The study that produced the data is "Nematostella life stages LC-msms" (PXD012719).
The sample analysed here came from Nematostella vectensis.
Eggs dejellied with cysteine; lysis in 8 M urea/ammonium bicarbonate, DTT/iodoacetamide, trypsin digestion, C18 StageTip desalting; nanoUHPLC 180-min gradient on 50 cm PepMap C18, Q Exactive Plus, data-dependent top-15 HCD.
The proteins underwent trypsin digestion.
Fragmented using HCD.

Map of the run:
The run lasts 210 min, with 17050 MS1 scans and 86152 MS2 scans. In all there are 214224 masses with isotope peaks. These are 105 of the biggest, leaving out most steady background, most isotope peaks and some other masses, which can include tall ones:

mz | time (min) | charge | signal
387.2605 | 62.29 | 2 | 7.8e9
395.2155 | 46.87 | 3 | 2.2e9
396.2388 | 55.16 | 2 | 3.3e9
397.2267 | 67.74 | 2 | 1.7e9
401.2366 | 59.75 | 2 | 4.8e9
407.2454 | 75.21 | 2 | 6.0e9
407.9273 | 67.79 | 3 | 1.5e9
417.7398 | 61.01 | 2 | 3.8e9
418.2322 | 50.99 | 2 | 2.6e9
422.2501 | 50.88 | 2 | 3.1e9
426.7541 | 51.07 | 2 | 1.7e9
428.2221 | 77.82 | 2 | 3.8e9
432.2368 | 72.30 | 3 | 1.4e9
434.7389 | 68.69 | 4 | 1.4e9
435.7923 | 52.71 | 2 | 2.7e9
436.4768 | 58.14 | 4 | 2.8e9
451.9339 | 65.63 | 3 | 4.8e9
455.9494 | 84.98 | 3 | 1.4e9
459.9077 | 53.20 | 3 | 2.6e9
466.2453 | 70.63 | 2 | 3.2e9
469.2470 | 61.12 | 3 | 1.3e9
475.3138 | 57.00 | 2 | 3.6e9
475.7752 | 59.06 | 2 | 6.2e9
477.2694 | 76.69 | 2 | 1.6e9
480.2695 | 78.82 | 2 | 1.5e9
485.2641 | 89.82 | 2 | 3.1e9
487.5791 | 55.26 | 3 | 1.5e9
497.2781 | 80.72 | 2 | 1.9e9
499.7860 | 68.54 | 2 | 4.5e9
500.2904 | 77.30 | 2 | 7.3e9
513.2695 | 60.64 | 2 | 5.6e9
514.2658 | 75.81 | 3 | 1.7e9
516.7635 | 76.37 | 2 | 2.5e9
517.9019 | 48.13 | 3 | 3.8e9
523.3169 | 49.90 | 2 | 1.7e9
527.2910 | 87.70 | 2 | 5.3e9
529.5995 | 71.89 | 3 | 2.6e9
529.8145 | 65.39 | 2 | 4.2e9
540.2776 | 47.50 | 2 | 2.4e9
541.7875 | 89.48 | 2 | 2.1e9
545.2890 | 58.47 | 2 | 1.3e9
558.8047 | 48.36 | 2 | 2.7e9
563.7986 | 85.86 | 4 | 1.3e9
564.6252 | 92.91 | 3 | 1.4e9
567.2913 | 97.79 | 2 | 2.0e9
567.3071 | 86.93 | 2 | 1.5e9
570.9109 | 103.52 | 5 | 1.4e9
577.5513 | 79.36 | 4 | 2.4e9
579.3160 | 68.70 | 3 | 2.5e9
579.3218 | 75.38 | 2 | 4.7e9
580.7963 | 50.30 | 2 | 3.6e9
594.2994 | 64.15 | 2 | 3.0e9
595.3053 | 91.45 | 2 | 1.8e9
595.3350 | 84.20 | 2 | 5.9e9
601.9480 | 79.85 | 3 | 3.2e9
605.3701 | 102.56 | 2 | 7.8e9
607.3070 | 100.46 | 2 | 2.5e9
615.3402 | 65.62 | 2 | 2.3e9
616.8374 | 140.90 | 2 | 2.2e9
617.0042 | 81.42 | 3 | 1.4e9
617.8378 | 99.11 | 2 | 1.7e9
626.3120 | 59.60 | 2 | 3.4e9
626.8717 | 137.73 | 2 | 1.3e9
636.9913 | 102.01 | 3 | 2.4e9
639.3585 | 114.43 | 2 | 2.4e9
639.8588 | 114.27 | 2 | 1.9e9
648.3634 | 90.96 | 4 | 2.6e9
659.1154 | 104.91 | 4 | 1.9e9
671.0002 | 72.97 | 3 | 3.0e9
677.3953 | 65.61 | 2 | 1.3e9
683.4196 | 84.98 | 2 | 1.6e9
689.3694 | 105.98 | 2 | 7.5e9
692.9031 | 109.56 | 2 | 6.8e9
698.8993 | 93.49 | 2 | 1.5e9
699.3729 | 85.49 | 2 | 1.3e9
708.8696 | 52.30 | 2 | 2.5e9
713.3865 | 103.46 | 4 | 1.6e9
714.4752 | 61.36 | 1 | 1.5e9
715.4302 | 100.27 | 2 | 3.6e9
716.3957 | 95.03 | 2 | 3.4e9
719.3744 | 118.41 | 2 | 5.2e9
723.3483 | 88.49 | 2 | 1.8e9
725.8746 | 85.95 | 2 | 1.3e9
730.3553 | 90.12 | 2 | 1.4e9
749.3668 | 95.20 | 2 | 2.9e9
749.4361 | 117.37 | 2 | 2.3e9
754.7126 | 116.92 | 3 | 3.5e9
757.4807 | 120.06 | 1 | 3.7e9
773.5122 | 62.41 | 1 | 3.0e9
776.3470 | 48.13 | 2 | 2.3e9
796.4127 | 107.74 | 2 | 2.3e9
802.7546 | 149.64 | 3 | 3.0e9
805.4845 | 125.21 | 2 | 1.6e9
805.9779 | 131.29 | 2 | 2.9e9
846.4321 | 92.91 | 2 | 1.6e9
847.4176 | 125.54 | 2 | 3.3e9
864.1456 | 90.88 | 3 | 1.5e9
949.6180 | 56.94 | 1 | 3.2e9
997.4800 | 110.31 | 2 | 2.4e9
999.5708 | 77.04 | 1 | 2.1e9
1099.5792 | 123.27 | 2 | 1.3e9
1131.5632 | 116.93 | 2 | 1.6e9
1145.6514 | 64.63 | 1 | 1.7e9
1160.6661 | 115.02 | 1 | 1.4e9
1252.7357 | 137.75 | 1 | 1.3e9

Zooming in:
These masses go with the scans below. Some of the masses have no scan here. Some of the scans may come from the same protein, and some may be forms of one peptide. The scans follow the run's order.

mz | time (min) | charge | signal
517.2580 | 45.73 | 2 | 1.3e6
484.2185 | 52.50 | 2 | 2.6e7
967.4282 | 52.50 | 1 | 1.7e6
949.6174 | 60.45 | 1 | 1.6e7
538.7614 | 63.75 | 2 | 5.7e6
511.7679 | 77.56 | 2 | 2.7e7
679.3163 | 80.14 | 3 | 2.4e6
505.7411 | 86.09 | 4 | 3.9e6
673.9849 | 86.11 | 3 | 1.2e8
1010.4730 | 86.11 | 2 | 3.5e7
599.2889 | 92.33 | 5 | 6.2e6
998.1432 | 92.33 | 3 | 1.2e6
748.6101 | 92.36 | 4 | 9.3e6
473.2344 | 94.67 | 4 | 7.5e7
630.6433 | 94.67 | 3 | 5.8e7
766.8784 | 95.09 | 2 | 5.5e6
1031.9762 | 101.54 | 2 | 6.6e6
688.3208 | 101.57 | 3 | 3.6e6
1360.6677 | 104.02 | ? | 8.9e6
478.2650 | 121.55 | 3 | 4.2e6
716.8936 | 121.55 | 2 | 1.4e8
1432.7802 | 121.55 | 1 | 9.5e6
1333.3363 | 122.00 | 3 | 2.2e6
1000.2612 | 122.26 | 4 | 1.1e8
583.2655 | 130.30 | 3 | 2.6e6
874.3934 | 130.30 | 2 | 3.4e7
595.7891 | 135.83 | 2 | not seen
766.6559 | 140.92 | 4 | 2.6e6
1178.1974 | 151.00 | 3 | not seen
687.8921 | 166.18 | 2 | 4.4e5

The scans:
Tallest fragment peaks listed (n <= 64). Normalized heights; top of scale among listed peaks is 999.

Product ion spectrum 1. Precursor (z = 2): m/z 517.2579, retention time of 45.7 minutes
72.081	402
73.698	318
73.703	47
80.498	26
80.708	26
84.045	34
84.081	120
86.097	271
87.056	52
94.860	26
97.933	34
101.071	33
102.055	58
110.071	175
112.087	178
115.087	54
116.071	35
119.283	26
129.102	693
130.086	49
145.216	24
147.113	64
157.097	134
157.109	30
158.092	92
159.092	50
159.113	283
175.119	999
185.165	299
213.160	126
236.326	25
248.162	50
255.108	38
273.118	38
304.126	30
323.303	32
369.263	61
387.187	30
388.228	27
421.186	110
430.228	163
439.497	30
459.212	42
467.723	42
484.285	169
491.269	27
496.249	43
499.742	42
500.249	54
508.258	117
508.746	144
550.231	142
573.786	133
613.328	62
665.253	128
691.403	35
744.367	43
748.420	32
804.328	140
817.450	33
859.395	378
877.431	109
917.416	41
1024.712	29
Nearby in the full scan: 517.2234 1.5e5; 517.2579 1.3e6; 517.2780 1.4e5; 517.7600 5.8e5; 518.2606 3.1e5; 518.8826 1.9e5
Peak annotations:
| m/z | ion |
|---|---|
| 175.12 | y1 +R |
| 421.19 | y3 +MD |
| 550.23 | y4 +E |
| 665.25 | y5 +D |
| 467.72 | y7²⁺ +IR |
| 213.16 | b2 +VI |
| 369.26 | b3 +R |
| 484.29 | b4 +D |
| 613.33 | b5 +E |
| 744.37 | b6 +M |
| 859.40 | b7 +D |
| 157.11 | y1-H2O |
| 158.09 | y1-NH3 |
| 273.12 | y2-NH3 |
| 804.33 | y6-NH3 |
| 917.42 | y7-NH3 |
| 459.21 | y7-NH3²⁺ |
| 185.17 | a2 |
| 508.26 | precursor-H2O²⁺ |
| 508.75 | precursor-NH3²⁺ |
| 72.08 | V immonium |
| 84.05 | E-H2O immonium |
| 86.10 | L/I immonium |
| 102.06 | E immonium |
| 112.09 | R-NH3 immonium |
Call: VIRDEMDR [almost certain, 99%]

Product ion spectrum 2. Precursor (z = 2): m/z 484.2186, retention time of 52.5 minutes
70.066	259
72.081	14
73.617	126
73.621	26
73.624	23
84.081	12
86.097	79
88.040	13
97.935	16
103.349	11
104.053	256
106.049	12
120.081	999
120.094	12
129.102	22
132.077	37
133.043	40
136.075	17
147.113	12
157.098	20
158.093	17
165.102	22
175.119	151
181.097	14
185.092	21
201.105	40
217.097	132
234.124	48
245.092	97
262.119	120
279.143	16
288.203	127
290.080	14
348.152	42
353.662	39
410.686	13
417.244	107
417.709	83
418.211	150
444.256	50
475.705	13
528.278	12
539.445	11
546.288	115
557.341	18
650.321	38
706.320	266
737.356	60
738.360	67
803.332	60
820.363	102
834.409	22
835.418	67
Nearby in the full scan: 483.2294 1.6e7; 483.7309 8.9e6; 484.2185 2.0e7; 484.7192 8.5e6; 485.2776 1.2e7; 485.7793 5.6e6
Peak annotations:
| m/z | ion |
|---|---|
| 175.12 | y1 +R |
| 288.20 | y2 +L |
| 417.24 | y3 +E |
| 546.29 | y4 +E |
| 706.32 | y5 +C(+57.02) |
| 353.66 | y5²⁺ |
| 820.36 | y6 +N |
| 410.69 | y6²⁺ |
| 262.12 | b2 +FN |
| 158.09 | y1-NH3 |
| 528.28 | y4-H2O |
| 803.33 | y6-NH3 |
| 245.09 | b2-NH3 |
| 234.12 | a2 |
| 475.71 | precursor-NH3²⁺ |
| 290.08 | int(C(+57.02)E) |
| 86.10 | L/I immonium |
| 120.08 | F immonium |
| 133.04 | C(cam) immonium |
Call: FNC(+57.02)EELR [almost certain, 99%]

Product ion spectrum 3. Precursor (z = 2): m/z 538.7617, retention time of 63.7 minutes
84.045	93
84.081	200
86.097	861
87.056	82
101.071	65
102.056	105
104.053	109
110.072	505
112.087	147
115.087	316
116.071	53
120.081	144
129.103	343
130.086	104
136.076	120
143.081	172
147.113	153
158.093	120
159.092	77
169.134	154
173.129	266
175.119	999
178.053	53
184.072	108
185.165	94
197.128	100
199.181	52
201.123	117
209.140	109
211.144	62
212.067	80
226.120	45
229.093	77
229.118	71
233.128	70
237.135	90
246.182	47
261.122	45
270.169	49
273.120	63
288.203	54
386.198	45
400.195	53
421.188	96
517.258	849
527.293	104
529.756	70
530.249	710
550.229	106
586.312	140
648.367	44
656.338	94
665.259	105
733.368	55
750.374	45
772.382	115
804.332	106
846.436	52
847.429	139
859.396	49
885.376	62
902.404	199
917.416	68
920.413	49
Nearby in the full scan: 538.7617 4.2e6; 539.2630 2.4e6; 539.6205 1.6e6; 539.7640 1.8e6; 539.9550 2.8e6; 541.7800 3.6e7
Relative to scan 1, this peptide measures about 43.01 Da heavier. The peaks in common include that scan's y1, y3, y4 and y5. Moved by the same mass: scan 1's b4 to 527.29, b5 to 656.34, b7 to 902.40.
Peak annotations:
| m/z | ion |
|---|---|
| 175.12 | y1 +R |
| 421.19 | y3 +MD |
| 550.23 | y4 +E |
| 665.26 | y5 +D |
| 143.08 | b1 +(+43.01)-V |
| 527.29 | b4 +IRD |
| 656.34 | b5 +E |
| 902.40 | b7 +MD |
| 158.09 | y1-NH3 |
| 273.12 | y2-NH3 |
| 804.33 | y6-NH3 |
| 917.42 | y7-NH3 |
| 885.38 | b7-NH3 |
| 115.09 | a1 |
| 529.76 | precursor-H2O²⁺ |
| 530.25 | precursor-NH3²⁺ |
| 84.05 | E-H2O immonium |
| 86.10 | L/I immonium |
| 102.06 | E immonium |
| 104.05 | M immonium |
| 112.09 | R-NH3 immonium |
Call: (+43.01)-VIRDEMDR [highly likely, 85%]

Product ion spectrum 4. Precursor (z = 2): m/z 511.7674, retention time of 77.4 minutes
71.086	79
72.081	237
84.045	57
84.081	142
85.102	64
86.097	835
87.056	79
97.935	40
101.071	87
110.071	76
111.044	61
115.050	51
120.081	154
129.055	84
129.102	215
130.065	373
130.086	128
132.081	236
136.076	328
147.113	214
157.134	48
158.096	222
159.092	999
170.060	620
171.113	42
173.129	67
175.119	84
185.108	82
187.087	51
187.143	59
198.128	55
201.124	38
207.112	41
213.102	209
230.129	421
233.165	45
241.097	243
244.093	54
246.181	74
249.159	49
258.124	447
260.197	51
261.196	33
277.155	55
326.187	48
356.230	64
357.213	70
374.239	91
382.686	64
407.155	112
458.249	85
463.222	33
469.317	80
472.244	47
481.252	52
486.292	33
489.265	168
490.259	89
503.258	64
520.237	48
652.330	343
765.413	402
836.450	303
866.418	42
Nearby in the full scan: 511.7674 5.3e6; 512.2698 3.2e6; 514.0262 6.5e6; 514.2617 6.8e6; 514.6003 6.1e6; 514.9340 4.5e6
Peak annotations:
| m/z | ion |
|---|---|
| 147.11 | y1 +K |
| 246.18 | y2 +V |
| 374.24 | y3 +Q |
| 489.27 | y4 +D |
| 652.33 | y5 +Y |
| 765.41 | y6 +I |
| 836.45 | y7 +A |
| 258.12 | b2 +WA |
| 129.10 | y1-H2O |
| 130.09 | y1-NH3 |
| 356.23 | y3-H2O |
| 357.21 | y3-NH3 |
| 472.24 | y4-NH3 |
| 230.13 | a2 |
| 503.26 | precursor-NH3²⁺ |
| 244.09 | int(DQ) |
| 249.16 | int(IY-CO) |
| 277.16 | int(IY) |
| 407.16 | int(YDQ) |
| 520.24 | int(IYDQ) |
| 72.08 | V immonium |
| 84.05 | Q-NH3 immonium |
| 84.08 | K-NH3 immonium |
| 86.10 | L/I immonium |
| 101.07 | Q immonium |
| 136.08 | Y immonium |
| 159.09 | W immonium |
Call: WAIYDQVK [almost certain, 99%]

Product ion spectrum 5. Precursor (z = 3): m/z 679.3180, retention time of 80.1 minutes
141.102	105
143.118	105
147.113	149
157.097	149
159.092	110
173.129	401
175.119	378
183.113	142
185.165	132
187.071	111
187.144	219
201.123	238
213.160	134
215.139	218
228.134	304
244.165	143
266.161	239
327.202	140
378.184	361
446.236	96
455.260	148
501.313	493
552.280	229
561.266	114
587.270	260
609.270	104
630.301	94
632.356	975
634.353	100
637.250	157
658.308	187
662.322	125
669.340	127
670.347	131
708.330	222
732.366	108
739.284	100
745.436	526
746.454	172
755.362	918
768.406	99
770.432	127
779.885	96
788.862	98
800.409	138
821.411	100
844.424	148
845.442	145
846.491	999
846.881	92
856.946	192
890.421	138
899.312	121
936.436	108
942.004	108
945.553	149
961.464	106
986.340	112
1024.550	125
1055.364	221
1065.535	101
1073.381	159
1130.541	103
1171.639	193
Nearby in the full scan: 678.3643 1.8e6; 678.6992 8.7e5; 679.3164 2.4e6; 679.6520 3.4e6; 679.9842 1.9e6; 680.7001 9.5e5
Peak annotations:
| m/z | ion |
|---|---|
| 175.12 | y1 +R |
| 501.31 | y4 +NLV |
| 632.36 | y5 +M |
| 745.44 | y6 +L |
| 846.49 | y7 +T |
| 945.55 | y8 +V |
| 187.07 | b2 +EG |
| 739.28 | b8-H2O |
| 899.31 | b9-H2O |
| 986.34 | b10-H2O |
| 1073.38 | b11-H2O |
| 637.25 | b13-H2O²⁺ |
| 327.20 | int(NLV) |
Call: EGASM(+15.99)GHAC(+57.02)SSVTLMNLVR [highly likely, 90%]

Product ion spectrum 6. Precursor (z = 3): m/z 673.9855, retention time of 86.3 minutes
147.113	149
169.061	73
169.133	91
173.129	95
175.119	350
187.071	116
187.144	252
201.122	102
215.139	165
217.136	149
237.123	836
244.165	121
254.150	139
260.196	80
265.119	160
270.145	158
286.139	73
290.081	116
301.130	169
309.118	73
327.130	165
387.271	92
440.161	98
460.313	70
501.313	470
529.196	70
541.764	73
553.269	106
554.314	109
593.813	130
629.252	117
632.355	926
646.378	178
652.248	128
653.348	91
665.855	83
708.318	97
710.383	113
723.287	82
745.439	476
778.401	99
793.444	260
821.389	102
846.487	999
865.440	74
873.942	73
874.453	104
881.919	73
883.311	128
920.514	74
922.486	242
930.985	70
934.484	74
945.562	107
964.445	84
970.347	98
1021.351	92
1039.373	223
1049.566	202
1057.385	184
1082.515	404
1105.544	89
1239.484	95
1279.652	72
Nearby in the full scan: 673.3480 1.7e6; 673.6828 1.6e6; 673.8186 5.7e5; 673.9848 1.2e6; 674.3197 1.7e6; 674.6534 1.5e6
Relative to scan 5, this peptide measures about 16.00 Da lighter. Recurring here: scan 5's b2, y1, y4, y5, y6, y7 and y8.
Peak annotations:
| m/z | ion |
|---|---|
| 175.12 | y1 +R |
| 387.27 | y3 +LV |
| 501.31 | y4 +N |
| 632.36 | y5 +M |
| 745.44 | y6 +L |
| 846.49 | y7 +T |
| 945.56 | y8 +V |
| 1279.65 | y11 +C(+57.02)SS |
| 881.92 | y16²⁺ |
| 187.07 | b2 +EG |
| 169.06 | b2-H2O |
| 327.13 | b4-H2O |
| 652.25 | b7-H2O |
| 723.29 | b8-H2O |
| 883.31 | b9-H2O |
| 970.35 | b10-H2O |
| 1057.39 | b11-H2O |
| 529.20 | b11-H2O²⁺ |
| 629.25 | b13-H2O²⁺ |
| 173.13 | int(VT-CO) |
| 187.14 | int(TL-CO) |
| 201.12 | int(VT) |
| 215.14 | int(TL) |
Call: EGASMGHAC(+57.02)SSVTLMNLVR [almost certain, 99%]

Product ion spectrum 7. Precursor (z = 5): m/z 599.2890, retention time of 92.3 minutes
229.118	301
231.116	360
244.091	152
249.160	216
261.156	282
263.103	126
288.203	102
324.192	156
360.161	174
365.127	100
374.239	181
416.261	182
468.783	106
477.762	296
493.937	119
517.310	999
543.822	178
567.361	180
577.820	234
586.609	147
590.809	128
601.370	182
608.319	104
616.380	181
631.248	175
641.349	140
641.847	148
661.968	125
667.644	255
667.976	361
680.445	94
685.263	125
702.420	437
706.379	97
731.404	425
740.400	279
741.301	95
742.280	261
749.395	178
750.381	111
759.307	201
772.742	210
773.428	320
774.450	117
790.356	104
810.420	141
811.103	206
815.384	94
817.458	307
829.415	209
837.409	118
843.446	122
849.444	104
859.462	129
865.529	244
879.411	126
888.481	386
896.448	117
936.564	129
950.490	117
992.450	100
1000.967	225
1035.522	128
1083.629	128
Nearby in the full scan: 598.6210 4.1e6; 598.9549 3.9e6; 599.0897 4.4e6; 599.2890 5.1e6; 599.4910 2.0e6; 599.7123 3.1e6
Peak annotations:
| m/z | ion |
|---|---|
| 288.20 | y2 +LR |
| 416.26 | y3 +Q |
| 517.31 | y4 +T |
| 616.38 | y5 +V |
| 731.40 | y6 +D |
| 859.46 | y7 +Q |
| 365.13 | b3 +C(+57.02)GF |
| 815.38 | b14²⁺ |
| 879.41 | b15²⁺ +Q |
| 586.61 | b15³⁺ |
| 1000.97 | b17²⁺ +WG |
| 667.64 | b17³⁺ |
| 992.45 | b17-NH3²⁺ |
| 667.98 | b17³⁺ isotope |
Call: C(+57.02)GFQDGHLLVHVHEQWGMQDVTQLR at M+2 [highly likely, 90%]

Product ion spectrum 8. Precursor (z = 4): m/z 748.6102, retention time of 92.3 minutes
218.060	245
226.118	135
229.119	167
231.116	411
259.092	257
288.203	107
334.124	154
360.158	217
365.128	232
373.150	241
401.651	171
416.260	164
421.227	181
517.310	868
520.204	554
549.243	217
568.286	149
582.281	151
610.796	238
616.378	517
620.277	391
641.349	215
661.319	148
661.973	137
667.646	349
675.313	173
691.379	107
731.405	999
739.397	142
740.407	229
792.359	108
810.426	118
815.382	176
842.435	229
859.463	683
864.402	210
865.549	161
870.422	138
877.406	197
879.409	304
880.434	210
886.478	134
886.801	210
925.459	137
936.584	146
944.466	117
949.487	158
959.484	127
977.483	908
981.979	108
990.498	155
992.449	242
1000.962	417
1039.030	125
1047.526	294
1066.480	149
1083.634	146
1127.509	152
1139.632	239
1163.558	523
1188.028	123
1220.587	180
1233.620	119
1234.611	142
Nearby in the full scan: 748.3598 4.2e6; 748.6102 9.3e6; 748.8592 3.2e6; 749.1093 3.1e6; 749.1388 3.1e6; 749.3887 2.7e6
Peak annotations:
| m/z | ion |
|---|---|
| 288.20 | y2 +LR |
| 416.26 | y3 +Q |
| 517.31 | y4 +T |
| 616.38 | y5 +V |
| 731.41 | y6 +D |
| 859.46 | y7 +Q |
| 990.50 | y8 +M |
| 1047.53 | y9 +G |
| 981.98 | y16²⁺ |
| 218.06 | b2 +C(+57.02)G |
| 365.13 | b3 +F |
| 401.65 | b7²⁺ |
| 815.38 | b14²⁺ |
| 879.41 | b15²⁺ +Q |
| 1000.96 | b17²⁺ +WG |
| 667.65 | b17³⁺ |
| 1066.48 | b18²⁺ +M |
| 1188.03 | b20²⁺ +QD |
| 792.36 | b20³⁺ |
| 842.44 | y7-NH3 |
| 421.23 | y7-H2O²⁺ |
| 992.45 | b17-NH3²⁺ |
Call: C(+57.02)GFQDGHLLVHVHEQWGMQDVTQLR at M+1 [almost certain, 99%]

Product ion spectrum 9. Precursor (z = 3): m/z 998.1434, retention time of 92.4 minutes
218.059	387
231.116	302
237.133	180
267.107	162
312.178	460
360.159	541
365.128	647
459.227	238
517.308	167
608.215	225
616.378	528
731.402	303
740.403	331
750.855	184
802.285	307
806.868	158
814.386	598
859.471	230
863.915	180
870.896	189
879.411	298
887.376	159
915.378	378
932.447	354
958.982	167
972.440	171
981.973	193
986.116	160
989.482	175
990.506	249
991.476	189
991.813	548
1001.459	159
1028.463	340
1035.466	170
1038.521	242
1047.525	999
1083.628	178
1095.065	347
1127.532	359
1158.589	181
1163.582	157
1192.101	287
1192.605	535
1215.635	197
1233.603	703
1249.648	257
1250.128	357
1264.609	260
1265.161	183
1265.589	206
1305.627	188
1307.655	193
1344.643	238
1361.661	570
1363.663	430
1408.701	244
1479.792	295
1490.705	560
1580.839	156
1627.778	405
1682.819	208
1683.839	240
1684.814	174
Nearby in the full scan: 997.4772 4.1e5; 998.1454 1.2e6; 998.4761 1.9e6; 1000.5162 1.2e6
Peak annotations:
| m/z | ion |
|---|---|
| 517.31 | y4 |
| 616.38 | y5 +V |
| 731.40 | y6 +D |
| 859.47 | y7 +Q |
| 990.51 | y8 +M |
| 1047.53 | y9 +G |
| 1233.60 | y10 +W |
| 1361.66 | y11 +Q |
| 1490.71 | y12 +E |
| 1627.78 | y13 +H |
| 814.39 | y13²⁺ |
| 863.92 | y14²⁺ +V |
| 932.45 | y15²⁺ +H |
| 981.97 | y16²⁺ +V |
| 1038.52 | y17²⁺ +L |
| 1095.07 | y18²⁺ +L |
| 1163.58 | y19²⁺ +H |
| 1192.10 | y20²⁺ +G |
| 218.06 | b2 +C(+57.02)G |
| 365.13 | b3 +F |
| 608.22 | b5 +QD |
| 802.29 | b7 +GH |
| 915.38 | b8 +L |
| 1028.46 | b9 +L |
| 1127.53 | b10 +V |
| 1363.66 | b12 +HV |
| 750.86 | b13²⁺ +H |
| 879.41 | b15²⁺ +EQ |
| 972.44 | b16²⁺ +W |
| 1344.64 | y11-NH3 |
| 806.87 | b14-NH3²⁺ |
| 870.90 | b15-NH3²⁺ |
| 887.38 | a8 |
| 991.48 | precursor-H2O³⁺ |
| 991.81 | precursor-NH3³⁺ |
| 237.13 | int(VH) |
| 267.11 | int(HE) |
| 1192.61 | y20²⁺ isotope |
Call: C(+57.02)GFQDGHLLVHVHEQWGMQDVTQLR at M+2 [almost certain, 99%]

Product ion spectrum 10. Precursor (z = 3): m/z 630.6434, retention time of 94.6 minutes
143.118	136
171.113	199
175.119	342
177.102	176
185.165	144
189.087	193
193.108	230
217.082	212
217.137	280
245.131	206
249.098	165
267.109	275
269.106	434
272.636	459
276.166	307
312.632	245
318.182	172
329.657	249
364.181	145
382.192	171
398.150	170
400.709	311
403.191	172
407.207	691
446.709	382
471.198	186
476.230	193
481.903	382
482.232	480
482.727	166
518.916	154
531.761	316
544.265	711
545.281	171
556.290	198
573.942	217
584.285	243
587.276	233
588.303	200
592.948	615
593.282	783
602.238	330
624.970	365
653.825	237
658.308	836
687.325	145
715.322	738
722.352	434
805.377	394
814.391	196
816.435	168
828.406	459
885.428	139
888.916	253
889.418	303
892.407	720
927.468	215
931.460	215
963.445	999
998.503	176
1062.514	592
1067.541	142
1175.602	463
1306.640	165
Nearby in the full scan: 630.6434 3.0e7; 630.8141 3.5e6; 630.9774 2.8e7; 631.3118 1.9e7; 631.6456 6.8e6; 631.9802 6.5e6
Peak annotations:
| m/z | ion |
|---|---|
| 175.12 | y1 +R |
| 276.17 | y2 +T |
| 407.21 | y3 +M |
| 544.27 | y4 +H |
| 272.64 | y4²⁺ |
| 658.31 | y5 +N |
| 329.66 | y5²⁺ |
| 805.38 | y6 +F |
| 403.19 | y6²⁺ |
| 892.41 | y7 +S |
| 446.71 | y7²⁺ |
| 963.45 | y8 +A |
| 482.23 | y8²⁺ |
| 1062.51 | y9 +V |
| 531.76 | y9²⁺ |
| 1175.60 | y10 +I |
| 588.30 | y10²⁺ |
| 1306.64 | y11 +M |
| 653.83 | y11²⁺ |
| 722.35 | y12²⁺ +H |
| 573.94 | y14³⁺ +FE |
| 888.92 | y15²⁺ +G |
| 592.95 | y15³⁺ |
| 171.11 | b2 +IG |
| 318.18 | b3 +F |
| 584.29 | b5 +EH |
| 715.32 | b6 +M |
| 828.41 | b7 +I |
| 927.47 | b8 +V |
| 998.50 | b9 +A |
| 1067.54 | b10-H2O |
| 143.12 | a2 |
| 556.29 | a5 |
| 687.33 | a6 |
| 624.97 | precursor-NH3³⁺ |
| 217.14 | int(MI-CO) |
| 245.13 | int(MI) |
| 249.10 | int(EH-H2O) |
| 267.11 | int(EH) |
| 269.11 | int(HM) |
| 382.19 | int(HMI) |
| 398.15 | int(EHM) |
| 471.20 | int(GFEH) |
| 593.28 | y15³⁺ isotope |
| 889.42 | y15²⁺ isotope |
Call: IGFEHMIVASFNHMTR [almost certain, 99%]

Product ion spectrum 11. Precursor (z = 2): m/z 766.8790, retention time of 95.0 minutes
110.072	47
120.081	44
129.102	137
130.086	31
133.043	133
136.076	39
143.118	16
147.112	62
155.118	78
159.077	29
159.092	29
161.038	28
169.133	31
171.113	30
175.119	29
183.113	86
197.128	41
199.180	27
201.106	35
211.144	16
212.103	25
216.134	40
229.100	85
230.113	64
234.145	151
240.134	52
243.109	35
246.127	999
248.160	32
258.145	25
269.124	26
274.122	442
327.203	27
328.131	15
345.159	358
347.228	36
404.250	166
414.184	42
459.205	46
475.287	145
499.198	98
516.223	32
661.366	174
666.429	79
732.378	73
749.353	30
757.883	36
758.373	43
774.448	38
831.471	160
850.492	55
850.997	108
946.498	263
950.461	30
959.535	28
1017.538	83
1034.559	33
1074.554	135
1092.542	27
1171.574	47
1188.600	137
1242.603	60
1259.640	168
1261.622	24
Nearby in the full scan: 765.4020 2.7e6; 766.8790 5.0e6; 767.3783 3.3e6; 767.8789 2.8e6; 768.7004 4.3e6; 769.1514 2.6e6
Peak annotations:
| m/z | ion |
|---|---|
| 147.11 | y1 +K |
| 234.15 | y2 +S |
| 347.23 | y3 +L |
| 404.25 | y4 +G |
| 475.29 | y5 +A |
| 661.37 | y6 +W |
| 774.45 | y7 +I |
| 831.47 | y8 +G |
| 946.50 | y9 +N(+0.98) |
| 1017.54 | y10 +A |
| 1074.55 | y11 +G |
| 1188.60 | y12 +N |
| 1259.64 | y13 +A |
| 274.12 | b2 +C(+57.02)L |
| 345.16 | b3 +A |
| 459.21 | b4 +N |
| 516.22 | b5 +G |
| 129.10 | y1-H2O |
| 130.09 | y1-NH3 |
| 216.13 | y2-H2O |
| 1171.57 | y12-NH3 |
| 1242.60 | y13-NH3 |
| 499.20 | b5-NH3 |
| 133.04 | a1 |
| 246.13 | a2 |
| 758.37 | precursor-NH3²⁺ |
| 143.12 | int(GI-CO) |
| 171.11 | int(GI) |
| 240.13 | int(GLS-H2O) |
| 243.11 | int(ANG) |
| 258.15 | int(GLS) |
| 159.09 | W immonium |
Call: C(+57.02)LANGAN(+0.98)GIWAGLSK [almost certain, 99%]

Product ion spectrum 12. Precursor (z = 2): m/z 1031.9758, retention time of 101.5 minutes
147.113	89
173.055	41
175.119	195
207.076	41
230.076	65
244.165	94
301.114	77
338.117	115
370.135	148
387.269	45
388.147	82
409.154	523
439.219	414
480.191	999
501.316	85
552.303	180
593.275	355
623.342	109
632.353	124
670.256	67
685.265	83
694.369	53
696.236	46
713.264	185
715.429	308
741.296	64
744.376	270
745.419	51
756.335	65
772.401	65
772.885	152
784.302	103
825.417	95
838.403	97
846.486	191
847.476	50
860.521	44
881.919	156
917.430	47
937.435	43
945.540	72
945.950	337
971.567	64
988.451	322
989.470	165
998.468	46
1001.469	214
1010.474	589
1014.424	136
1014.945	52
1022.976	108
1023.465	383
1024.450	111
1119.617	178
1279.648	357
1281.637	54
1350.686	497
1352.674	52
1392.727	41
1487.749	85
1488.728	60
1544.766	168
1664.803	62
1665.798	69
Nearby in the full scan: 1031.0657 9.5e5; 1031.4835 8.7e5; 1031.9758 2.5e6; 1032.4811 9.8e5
Relative to scan 6, the neutral mass is about 43.00 Da heavier. Recurring here: scan 6's y1, y3, y4, y5, y7, y11 and y16²⁺. Shifted by that mass: scan 6's b2 to 230.08.
Peak annotations:
| m/z | ion |
|---|---|
| 175.12 | y1 +R |
| 387.27 | y3 +LV |
| 501.32 | y4 +N |
| 632.35 | y5 +M |
| 846.49 | y7 +TL |
| 1119.62 | y10 +SSV |
| 1279.65 | y11 +C(+57.02) |
| 1350.69 | y12 +A |
| 1487.75 | y13 +H |
| 744.38 | y13²⁺ |
| 1544.77 | y14 +G |
| 772.89 | y14²⁺ |
| 838.40 | y15²⁺ +M |
| 881.92 | y16²⁺ +S |
| 917.43 | y17²⁺ +A |
| 945.95 | y18²⁺ +G |
| 173.06 | b1 +(+43.01)-E |
| 230.08 | b2 +G |
| 301.11 | b3 +A |
| 388.15 | b4 +S |
| 713.26 | b7 +MGH |
| 784.30 | b8 +A |
| 937.44 | y18-NH3²⁺ |
| 370.14 | b4-H2O |
| 1022.98 | precursor-H2O²⁺ |
| 1023.47 | precursor-NH3²⁺ |
Call: (+43.01)-EGASMGHAC(+57.02)SSVTLMNLVR [highly likely, 85%]

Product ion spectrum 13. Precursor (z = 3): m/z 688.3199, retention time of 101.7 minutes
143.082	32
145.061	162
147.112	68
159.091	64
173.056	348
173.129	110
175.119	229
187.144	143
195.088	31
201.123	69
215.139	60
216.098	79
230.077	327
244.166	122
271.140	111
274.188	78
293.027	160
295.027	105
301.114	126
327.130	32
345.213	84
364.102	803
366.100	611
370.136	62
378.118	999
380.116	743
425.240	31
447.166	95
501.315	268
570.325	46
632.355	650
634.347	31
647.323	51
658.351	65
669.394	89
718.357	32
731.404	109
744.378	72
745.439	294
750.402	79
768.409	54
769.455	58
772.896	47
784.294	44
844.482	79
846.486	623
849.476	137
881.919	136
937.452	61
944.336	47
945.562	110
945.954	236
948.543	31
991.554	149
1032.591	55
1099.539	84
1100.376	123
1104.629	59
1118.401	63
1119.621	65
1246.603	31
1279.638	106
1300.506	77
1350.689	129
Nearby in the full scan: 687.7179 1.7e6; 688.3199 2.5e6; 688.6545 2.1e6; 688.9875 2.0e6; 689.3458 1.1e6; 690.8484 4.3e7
Same neutral mass as scan 12, in a different charge state and at about the same time. Shared peaks include that scan's y4, y5, y7, y10, y12, y13²⁺, y16²⁺ and y18²⁺.
Peak annotations:
| m/z | ion |
|---|---|
| 175.12 | y1 +R |
| 274.19 | y2 +V |
| 501.32 | y4 +NL |
| 632.36 | y5 +M |
| 745.44 | y6 +L |
| 846.49 | y7 +T |
| 945.56 | y8 +V |
| 1032.59 | y9 +S |
| 1119.62 | y10 +S |
| 1350.69 | y12 +AC(+57.02) |
| 744.38 | y13²⁺ +H |
| 881.92 | y16²⁺ +SMG |
| 945.95 | y18²⁺ +GA |
| 173.06 | b1 +(+43.01)-E |
| 230.08 | b2 +G |
| 301.11 | b3 +A |
| 944.34 | b9 |
| 1118.40 | b11 +SS |
| 370.14 | b4-H2O |
| 1300.51 | b13-H2O |
| 145.06 | a1 |
| 173.13 | int(VT-CO) |
| 187.14 | int(TL-CO) |
| 195.09 | int(GH) |
| 201.12 | int(VT) |
| 215.14 | int(TL) |
| 216.10 | int(GAS) |
Call: (+43.01)-EGASMGHAC(+57.02)SSVTLMNLVR [highly likely, 90%]

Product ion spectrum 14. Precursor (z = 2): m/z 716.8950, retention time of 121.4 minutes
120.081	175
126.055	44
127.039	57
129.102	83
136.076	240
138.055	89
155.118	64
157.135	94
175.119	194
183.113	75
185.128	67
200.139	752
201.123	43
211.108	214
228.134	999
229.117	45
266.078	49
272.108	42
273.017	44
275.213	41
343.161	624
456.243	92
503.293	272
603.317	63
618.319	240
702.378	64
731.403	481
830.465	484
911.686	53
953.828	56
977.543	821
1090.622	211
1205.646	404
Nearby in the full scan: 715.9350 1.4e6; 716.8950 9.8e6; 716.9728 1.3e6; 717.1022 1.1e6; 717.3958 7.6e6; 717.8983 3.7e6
Peak annotations:
| m/z | ion |
|---|---|
| 175.12 | y1 +R |
| 503.29 | y4 +NTL |
| 618.32 | y5 +D |
| 731.40 | y6 +L |
| 830.47 | y7 +V |
| 977.54 | y8 +F |
| 1090.62 | y9 +I |
| 1205.65 | y10 +D |
| 228.13 | b2 +NL |
| 343.16 | b3 +D |
| 456.24 | b4 +I |
| 603.32 | b5 +F |
| 702.38 | b6 +V |
| 211.11 | b2-NH3 |
| 200.14 | a2 |
| 201.12 | int(LD-CO) |
| 229.12 | int(LD) |
| 120.08 | F immonium |
Call: NLDIFVLDNTLR [almost certain, 99%]

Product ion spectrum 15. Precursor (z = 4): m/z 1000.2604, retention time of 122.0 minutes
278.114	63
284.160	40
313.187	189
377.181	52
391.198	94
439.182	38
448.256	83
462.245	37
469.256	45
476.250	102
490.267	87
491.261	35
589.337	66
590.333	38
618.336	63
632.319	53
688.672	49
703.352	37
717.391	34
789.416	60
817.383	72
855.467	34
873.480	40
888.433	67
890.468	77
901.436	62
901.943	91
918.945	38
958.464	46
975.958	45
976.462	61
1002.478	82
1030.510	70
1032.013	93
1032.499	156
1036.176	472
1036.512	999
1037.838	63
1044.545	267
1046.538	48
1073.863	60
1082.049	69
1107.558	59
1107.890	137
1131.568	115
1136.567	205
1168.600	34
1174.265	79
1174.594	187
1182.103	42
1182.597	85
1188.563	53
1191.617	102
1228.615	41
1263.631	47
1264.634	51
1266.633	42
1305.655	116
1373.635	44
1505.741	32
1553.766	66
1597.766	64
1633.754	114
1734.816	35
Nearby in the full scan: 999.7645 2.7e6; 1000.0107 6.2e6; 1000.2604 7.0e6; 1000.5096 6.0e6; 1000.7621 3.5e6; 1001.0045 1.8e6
Peak annotations:
| m/z | ion |
|---|---|
| 462.25 | y3 +WTR |
| 618.34 | y5 +GV |
| 1044.55 | y9 |
| 1191.62 | y10 +F |
| 1305.66 | y11 +N |
| 1553.77 | y27²⁺ |
| 1036.18 | y27³⁺ |
| 1073.86 | y28³⁺ +L |
| 1107.56 | y29³⁺ +T |
| 1136.57 | y30³⁺ +S |
| 1174.27 | y31³⁺ +L |
| 1228.62 | y32³⁺ +Y |
| 1266.63 | y33³⁺ +N |
| 313.19 | b3 +VVN |
| 476.25 | b4 +Y |
| 589.34 | b5 +L |
| 1174.59 | y10-NH3 |
| 873.48 | b8-NH3 |
| 448.26 | a4 |
| 377.18 | int(VNY) |
| 391.20 | int(NYL) |
| 439.18 | int(PPED) |
| 490.27 | int(VNYL) |
| 1036.51 | y27³⁺ isotope |
| 1107.89 | y29³⁺ isotope |
Call: VVNYLSTLPPEDRPFGIVYEESGKNFPETVGVWTR at M+2 [highly likely, 90%]

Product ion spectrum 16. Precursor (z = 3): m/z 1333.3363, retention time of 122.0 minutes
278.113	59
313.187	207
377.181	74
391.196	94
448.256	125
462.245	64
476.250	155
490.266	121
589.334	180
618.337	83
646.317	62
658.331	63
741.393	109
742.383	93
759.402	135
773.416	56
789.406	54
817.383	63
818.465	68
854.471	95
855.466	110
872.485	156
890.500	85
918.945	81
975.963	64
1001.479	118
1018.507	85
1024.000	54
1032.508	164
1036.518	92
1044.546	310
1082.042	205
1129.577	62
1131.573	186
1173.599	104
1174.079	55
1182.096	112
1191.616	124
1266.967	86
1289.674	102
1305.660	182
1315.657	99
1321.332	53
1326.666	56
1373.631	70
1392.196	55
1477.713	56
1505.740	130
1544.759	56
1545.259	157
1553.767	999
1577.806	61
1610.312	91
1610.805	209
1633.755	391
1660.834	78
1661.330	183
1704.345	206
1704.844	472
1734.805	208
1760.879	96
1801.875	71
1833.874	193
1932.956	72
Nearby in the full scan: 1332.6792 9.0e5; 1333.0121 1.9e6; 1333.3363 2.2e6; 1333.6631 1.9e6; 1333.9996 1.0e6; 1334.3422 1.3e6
Peak annotations:
| m/z | ion |
|---|---|
| 462.25 | y3 +WTR |
| 618.34 | y5 +GV |
| 1044.55 | y9 |
| 1191.62 | y10 +F |
| 1305.66 | y11 +N |
| 1577.81 | y14 +SGK |
| 789.41 | y14²⁺ |
| 1392.20 | y24²⁺ |
| 1553.77 | y27²⁺ +PPE |
| 1610.31 | y28²⁺ +L |
| 1660.83 | y29²⁺ +T |
| 1704.35 | y30²⁺ +S |
| 1760.88 | y31²⁺ +L |
| 313.19 | b3 +VVN |
| 476.25 | b4 +Y |
| 589.33 | b5 +L |
| 890.50 | b8 +STL |
| 1173.60 | y10-H2O |
| 1544.76 | y27-H2O²⁺ |
| 1545.26 | y27-NH3²⁺ |
| 759.40 | b7-H2O |
| 872.49 | b8-H2O |
| 448.26 | a4 |
| 1326.67 | precursor-H2O³⁺ |
| 278.11 | int(NY) |
| 377.18 | int(VNY) |
| 391.20 | int(NYL) |
| 490.27 | int(VNYL) |
| 1610.81 | y28²⁺ isotope |
| 1661.33 | y29²⁺ isotope |
| 1704.84 | y30²⁺ isotope |
Call: VVNYLSTLPPEDRPFGIVYEESGKNFPETVGVWTR at M+2 [highly likely, 90%]

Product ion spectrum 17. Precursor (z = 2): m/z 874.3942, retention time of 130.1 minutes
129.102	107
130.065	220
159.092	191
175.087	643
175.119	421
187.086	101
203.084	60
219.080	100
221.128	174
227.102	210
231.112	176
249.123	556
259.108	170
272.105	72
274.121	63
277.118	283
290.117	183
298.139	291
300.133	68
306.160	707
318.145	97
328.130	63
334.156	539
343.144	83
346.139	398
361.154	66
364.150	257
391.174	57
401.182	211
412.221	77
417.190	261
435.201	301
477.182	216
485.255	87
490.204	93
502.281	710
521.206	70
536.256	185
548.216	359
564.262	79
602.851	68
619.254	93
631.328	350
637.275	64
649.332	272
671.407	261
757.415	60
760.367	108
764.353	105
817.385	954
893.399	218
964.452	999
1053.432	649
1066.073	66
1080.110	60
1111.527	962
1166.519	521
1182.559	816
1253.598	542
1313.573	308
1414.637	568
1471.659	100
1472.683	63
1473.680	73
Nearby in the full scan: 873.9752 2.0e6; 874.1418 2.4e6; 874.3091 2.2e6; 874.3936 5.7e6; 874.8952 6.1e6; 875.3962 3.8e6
Peak annotations:
| m/z | ion |
|---|---|
| 175.12 | y1 +R |
| 306.16 | y2 +M |
| 502.28 | y4 +PV |
| 631.33 | y5 +E |
| 760.37 | y6 +E |
| 817.39 | y7 +G |
| 964.45 | y8 +F |
| 1111.53 | y9 +F |
| 1182.56 | y10 +A |
| 1253.60 | y11 +A |
| 1471.66 | y13 +SM |
| 277.12 | b2 +EF |
| 364.15 | b3 +S |
| 485.26 | y4-NH3 |
| 259.11 | b2-H2O |
| 346.14 | b3-H2O |
| 477.18 | b4-H2O |
| 548.22 | b5-H2O |
| 619.25 | b6-H2O |
| 249.12 | a2 |
| 203.08 | int(MA) |
| 219.08 | int(SM) |
| 227.10 | int(EP) |
| 272.11 | int(SMA-H2O) |
| 274.12 | int(MAA) |
| 290.12 | int(SMA) |
| 361.15 | int(SMAA) |
Call: EFSMAAFFGEEPVMR [almost certain, 99%]

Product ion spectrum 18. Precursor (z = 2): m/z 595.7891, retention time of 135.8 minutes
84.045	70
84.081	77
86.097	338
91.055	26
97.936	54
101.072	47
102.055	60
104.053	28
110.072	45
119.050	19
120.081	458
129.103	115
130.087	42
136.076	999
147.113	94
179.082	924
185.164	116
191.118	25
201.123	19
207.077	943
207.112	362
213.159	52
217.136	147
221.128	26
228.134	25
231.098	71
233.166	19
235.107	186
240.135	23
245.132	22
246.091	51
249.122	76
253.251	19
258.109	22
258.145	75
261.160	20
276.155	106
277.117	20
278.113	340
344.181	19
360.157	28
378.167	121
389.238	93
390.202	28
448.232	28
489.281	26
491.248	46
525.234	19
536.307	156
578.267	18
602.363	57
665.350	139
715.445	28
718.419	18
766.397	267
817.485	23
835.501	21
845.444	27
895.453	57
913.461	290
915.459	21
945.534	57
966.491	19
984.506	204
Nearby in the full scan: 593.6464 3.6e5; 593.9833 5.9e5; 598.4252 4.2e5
Peak annotations:
| m/z | ion |
|---|---|
| 147.11 | y1 +K |
| 276.16 | y2 +E |
| 389.24 | y3 +L |
| 536.31 | y4 +F |
| 665.35 | y5 +E |
| 766.40 | y6 +T |
| 913.46 | y7 +F |
| 984.51 | y8 +A |
| 207.08 | b1 +(+43.01)-Y |
| 278.11 | b2 +A |
| 129.10 | y1-H2O |
| 130.09 | y1-NH3 |
| 258.15 | y2-H2O |
| 895.45 | y7-H2O |
| 448.23 | y7-H2O²⁺ |
| 966.49 | y8-H2O |
| 179.08 | a1 |
| 221.13 | int(FT-CO) |
| 231.10 | int(TE) |
| 233.17 | int(FL-CO) |
| 249.12 | int(FT) |
| 261.16 | int(FL) |
| 277.12 | int(EF) |
| 360.16 | int(FTE-H2O) |
| 378.17 | int(FTE) |
| 390.20 | int(EFL) |
| 491.25 | int(TEFL) |
| 525.23 | int(FTEF) |
| 84.05 | E-H2O immonium |
| 84.08 | K-NH3 immonium |
| 86.10 | L/I immonium |
| 102.06 | E immonium |
| 120.08 | F immonium |
| 136.08 | Y immonium |
Call: (+43.01)-YAFTEFLEK [highly likely, 85%]

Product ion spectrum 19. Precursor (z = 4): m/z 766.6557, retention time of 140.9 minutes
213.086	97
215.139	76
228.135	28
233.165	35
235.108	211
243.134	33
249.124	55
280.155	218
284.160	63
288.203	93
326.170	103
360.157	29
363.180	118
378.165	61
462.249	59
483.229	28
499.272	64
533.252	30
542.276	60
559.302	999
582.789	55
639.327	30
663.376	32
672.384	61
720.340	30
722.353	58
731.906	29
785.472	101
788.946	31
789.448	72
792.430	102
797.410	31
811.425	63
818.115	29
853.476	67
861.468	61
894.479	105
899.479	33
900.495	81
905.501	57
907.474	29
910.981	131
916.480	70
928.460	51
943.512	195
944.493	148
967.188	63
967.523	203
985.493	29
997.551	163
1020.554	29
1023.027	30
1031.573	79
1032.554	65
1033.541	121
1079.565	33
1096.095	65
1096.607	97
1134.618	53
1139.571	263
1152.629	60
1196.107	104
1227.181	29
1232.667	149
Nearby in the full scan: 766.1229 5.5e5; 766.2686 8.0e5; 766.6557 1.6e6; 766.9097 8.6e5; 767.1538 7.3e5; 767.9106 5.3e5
Peak annotations:
| m/z | ion |
|---|---|
| 363.18 | y3 +GMR |
| 462.25 | y4 +V |
| 559.30 | y5 +P |
| 280.16 | y5²⁺ |
| 672.38 | y6 +I |
| 785.47 | y7 +L |
| 900.50 | y8 +D |
| 997.55 | y9 +P |
| 499.27 | y9²⁺ |
| 788.95 | y14²⁺ |
| 853.48 | y15²⁺ +E |
| 910.98 | y16²⁺ +D |
| 967.52 | y17²⁺ +I |
| 1031.57 | y18²⁺ +K |
| 1096.10 | y19²⁺ +E |
| 1152.63 | y20²⁺ +L |
| 894.48 | y23³⁺ +TEF |
| 943.51 | y24³⁺ +F |
| 967.19 | y25³⁺ +A |
| 235.11 | b2 +YA |
| 483.23 | b4 +FT |
| 928.46 | b15²⁺ |
| 1033.54 | b17²⁺ +PI |
| 1139.57 | b19²⁺ +PD |
| 1196.11 | b20²⁺ +L |
| 542.28 | y5-NH3 |
| 213.09 | int(PD) |
| 215.14 | int(LE-CO) |
| 243.13 | int(LE) |
| 249.12 | int(FT) |
| 326.17 | int(IPD) |
| 360.16 | int(FTE-H2O) |
| 378.17 | int(FTE) |
| 789.45 | y14²⁺ isotope |
Call: YAFTEFLEKIDENRVPIPDLIPVGMR at M+1 [almost certain, 99%]

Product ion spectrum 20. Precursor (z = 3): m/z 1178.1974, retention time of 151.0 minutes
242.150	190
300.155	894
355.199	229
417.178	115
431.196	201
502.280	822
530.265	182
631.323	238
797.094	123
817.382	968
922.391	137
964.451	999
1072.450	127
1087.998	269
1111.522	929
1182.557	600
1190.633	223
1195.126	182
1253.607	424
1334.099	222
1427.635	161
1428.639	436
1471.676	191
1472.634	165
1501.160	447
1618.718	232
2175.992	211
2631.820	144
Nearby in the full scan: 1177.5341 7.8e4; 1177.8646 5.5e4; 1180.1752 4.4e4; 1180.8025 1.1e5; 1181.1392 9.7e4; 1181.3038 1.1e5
Peak annotations:
| m/z | ion |
|---|---|
| 502.28 | y4 |
| 631.32 | y5 +E |
| 817.38 | y7 +GE |
| 964.45 | y8 +F |
| 1111.52 | y9 +F |
| 1182.56 | y10 +A |
| 1253.61 | y11 +A |
| 1471.68 | y13 +SM |
| 1618.72 | y14 +F |
| 1088.00 | y19²⁺ |
| 1427.64 | y25²⁺ |
| 1501.16 | y26²⁺ +F |
| 300.16 | b3 +ALD |
| 431.20 | b4 +M |
| 530.27 | b5 +V |
Call: ALDMVFGMDQFTPDSKEFSMAAFFGEEPVMR at M+2 [highly likely, 90%]

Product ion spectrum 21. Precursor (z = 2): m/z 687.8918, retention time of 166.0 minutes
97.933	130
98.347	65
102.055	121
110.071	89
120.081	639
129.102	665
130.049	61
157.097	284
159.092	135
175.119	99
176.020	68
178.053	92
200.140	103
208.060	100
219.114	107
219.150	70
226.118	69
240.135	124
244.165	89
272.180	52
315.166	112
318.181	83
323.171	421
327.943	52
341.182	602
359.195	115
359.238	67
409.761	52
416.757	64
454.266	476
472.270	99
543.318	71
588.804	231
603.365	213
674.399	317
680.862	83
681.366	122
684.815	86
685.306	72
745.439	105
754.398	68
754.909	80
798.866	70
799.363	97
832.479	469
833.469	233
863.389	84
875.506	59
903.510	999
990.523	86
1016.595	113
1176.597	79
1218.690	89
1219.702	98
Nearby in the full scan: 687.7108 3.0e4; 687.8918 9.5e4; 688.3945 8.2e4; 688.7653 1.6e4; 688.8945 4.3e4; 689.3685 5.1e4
Peak annotations:
| m/z | ion |
|---|---|
| 175.12 | y1 +R |
| 359.24 | y3 +AL |
| 603.37 | y5 +MI |
| 674.40 | y6 +A |
| 745.44 | y7 +A |
| 832.48 | y8 +S |
| 903.51 | y9 +A |
| 1016.60 | y10 +L |
| 1218.69 | y12 +TT |
| 157.10 | b1 +(+43.01)-I |
| 359.20 | b3 +TT |
| 543.32 | b5 +LA |
| 240.14 | b2-H2O |
| 341.18 | b3-H2O |
| 454.27 | b4-H2O |
| 129.10 | a1 |
| 1219.70 | y12 isotope |
Call: (+43.01)-ITTLASAAMIALR [highly likely, 90%]

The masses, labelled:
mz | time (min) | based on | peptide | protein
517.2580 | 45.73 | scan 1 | VIRDEMDR | Uncharacterized protein (A7SN52)
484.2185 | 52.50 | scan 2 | FNC(+57.02)EELR | Uncharacterized protein (A7SN52)
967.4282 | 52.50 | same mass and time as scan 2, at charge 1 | FNC(+57.02)EELR | Uncharacterized protein (A7SN52)
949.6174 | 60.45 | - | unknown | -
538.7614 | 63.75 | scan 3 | (+43.01)-VIRDEMDR | Uncharacterized protein (A7SN52)
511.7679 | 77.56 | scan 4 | WAIYDQVK | Uncharacterized protein (A7SN52)
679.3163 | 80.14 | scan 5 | EGASM(+15.99)GHAC(+57.02)SSVTLMNLVR | Uncharacterized protein (A7SN52)
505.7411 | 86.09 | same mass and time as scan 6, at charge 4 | EGASMGHAC(+57.02)SSVTLMNLVR | Uncharacterized protein (A7SN52)
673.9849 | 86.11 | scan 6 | EGASMGHAC(+57.02)SSVTLMNLVR | Uncharacterized protein (A7SN52)
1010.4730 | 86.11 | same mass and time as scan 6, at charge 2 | EGASMGHAC(+57.02)SSVTLMNLVR | Uncharacterized protein (A7SN52)
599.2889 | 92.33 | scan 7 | C(+57.02)GFQDGHLLVHVHEQWGMQDVTQLR at M+2 | Uncharacterized protein (A7SN52)
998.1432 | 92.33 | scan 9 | C(+57.02)GFQDGHLLVHVHEQWGMQDVTQLR at M+2 | Uncharacterized protein (A7SN52)
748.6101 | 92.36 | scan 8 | C(+57.02)GFQDGHLLVHVHEQWGMQDVTQLR at M+1 | Uncharacterized protein (A7SN52)
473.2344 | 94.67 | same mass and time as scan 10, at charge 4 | IGFEHMIVASFNHMTR | Uncharacterized protein (A7SN52)
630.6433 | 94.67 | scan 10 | IGFEHMIVASFNHMTR | Uncharacterized protein (A7SN52)
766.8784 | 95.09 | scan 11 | C(+57.02)LANGAN(+0.98)GIWAGLSK | Uncharacterized protein (A7SN52)
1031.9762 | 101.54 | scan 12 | (+43.01)-EGASMGHAC(+57.02)SSVTLMNLVR | Uncharacterized protein (A7SN52)
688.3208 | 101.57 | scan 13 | (+43.01)-EGASMGHAC(+57.02)SSVTLMNLVR | Uncharacterized protein (A7SN52)
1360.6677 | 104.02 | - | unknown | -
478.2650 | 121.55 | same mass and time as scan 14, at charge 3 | NLDIFVLDNTLR | Uncharacterized protein (A7SN52)
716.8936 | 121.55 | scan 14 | NLDIFVLDNTLR | Uncharacterized protein (A7SN52)
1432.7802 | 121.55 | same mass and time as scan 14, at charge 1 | NLDIFVLDNTLR | Uncharacterized protein (A7SN52)
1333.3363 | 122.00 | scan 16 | VVNYLSTLPPEDRPFGIVYEESGKNFPETVGVWTR at M+2 | Uncharacterized protein (A7SN52)
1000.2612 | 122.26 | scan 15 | VVNYLSTLPPEDRPFGIVYEESGKNFPETVGVWTR at M+2 | Uncharacterized protein (A7SN52)
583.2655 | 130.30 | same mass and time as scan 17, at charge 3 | EFSMAAFFGEEPVMR | Uncharacterized protein (A7SN52)
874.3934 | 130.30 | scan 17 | EFSMAAFFGEEPVMR | Uncharacterized protein (A7SN52)
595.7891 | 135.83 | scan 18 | (+43.01)-YAFTEFLEK | Uncharacterized protein (A7SN52)
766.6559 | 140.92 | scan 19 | YAFTEFLEKIDENRVPIPDLIPVGMR at M+1 | Uncharacterized protein (A7SN52)
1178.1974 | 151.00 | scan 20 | ALDMVFGMDQFTPDSKEFSMAAFFGEEPVMR at M+2 | a variant or close relative of Uncharacterized protein (A7SN52)
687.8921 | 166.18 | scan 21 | (+43.01)-ITTLASAAMIALR | Uncharacterized protein (A7SN52)

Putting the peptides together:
- Scans 1, 2, 3, 4, 5, 6, 7, 8, 9, 10, 11, 12, 13, 14, 15, 16, 17, 18, 19, 20 and 21: 14 peptides of Uncharacterized protein (NEMVEDRAFT_v1g246312, A7SN52) or of its close relatives.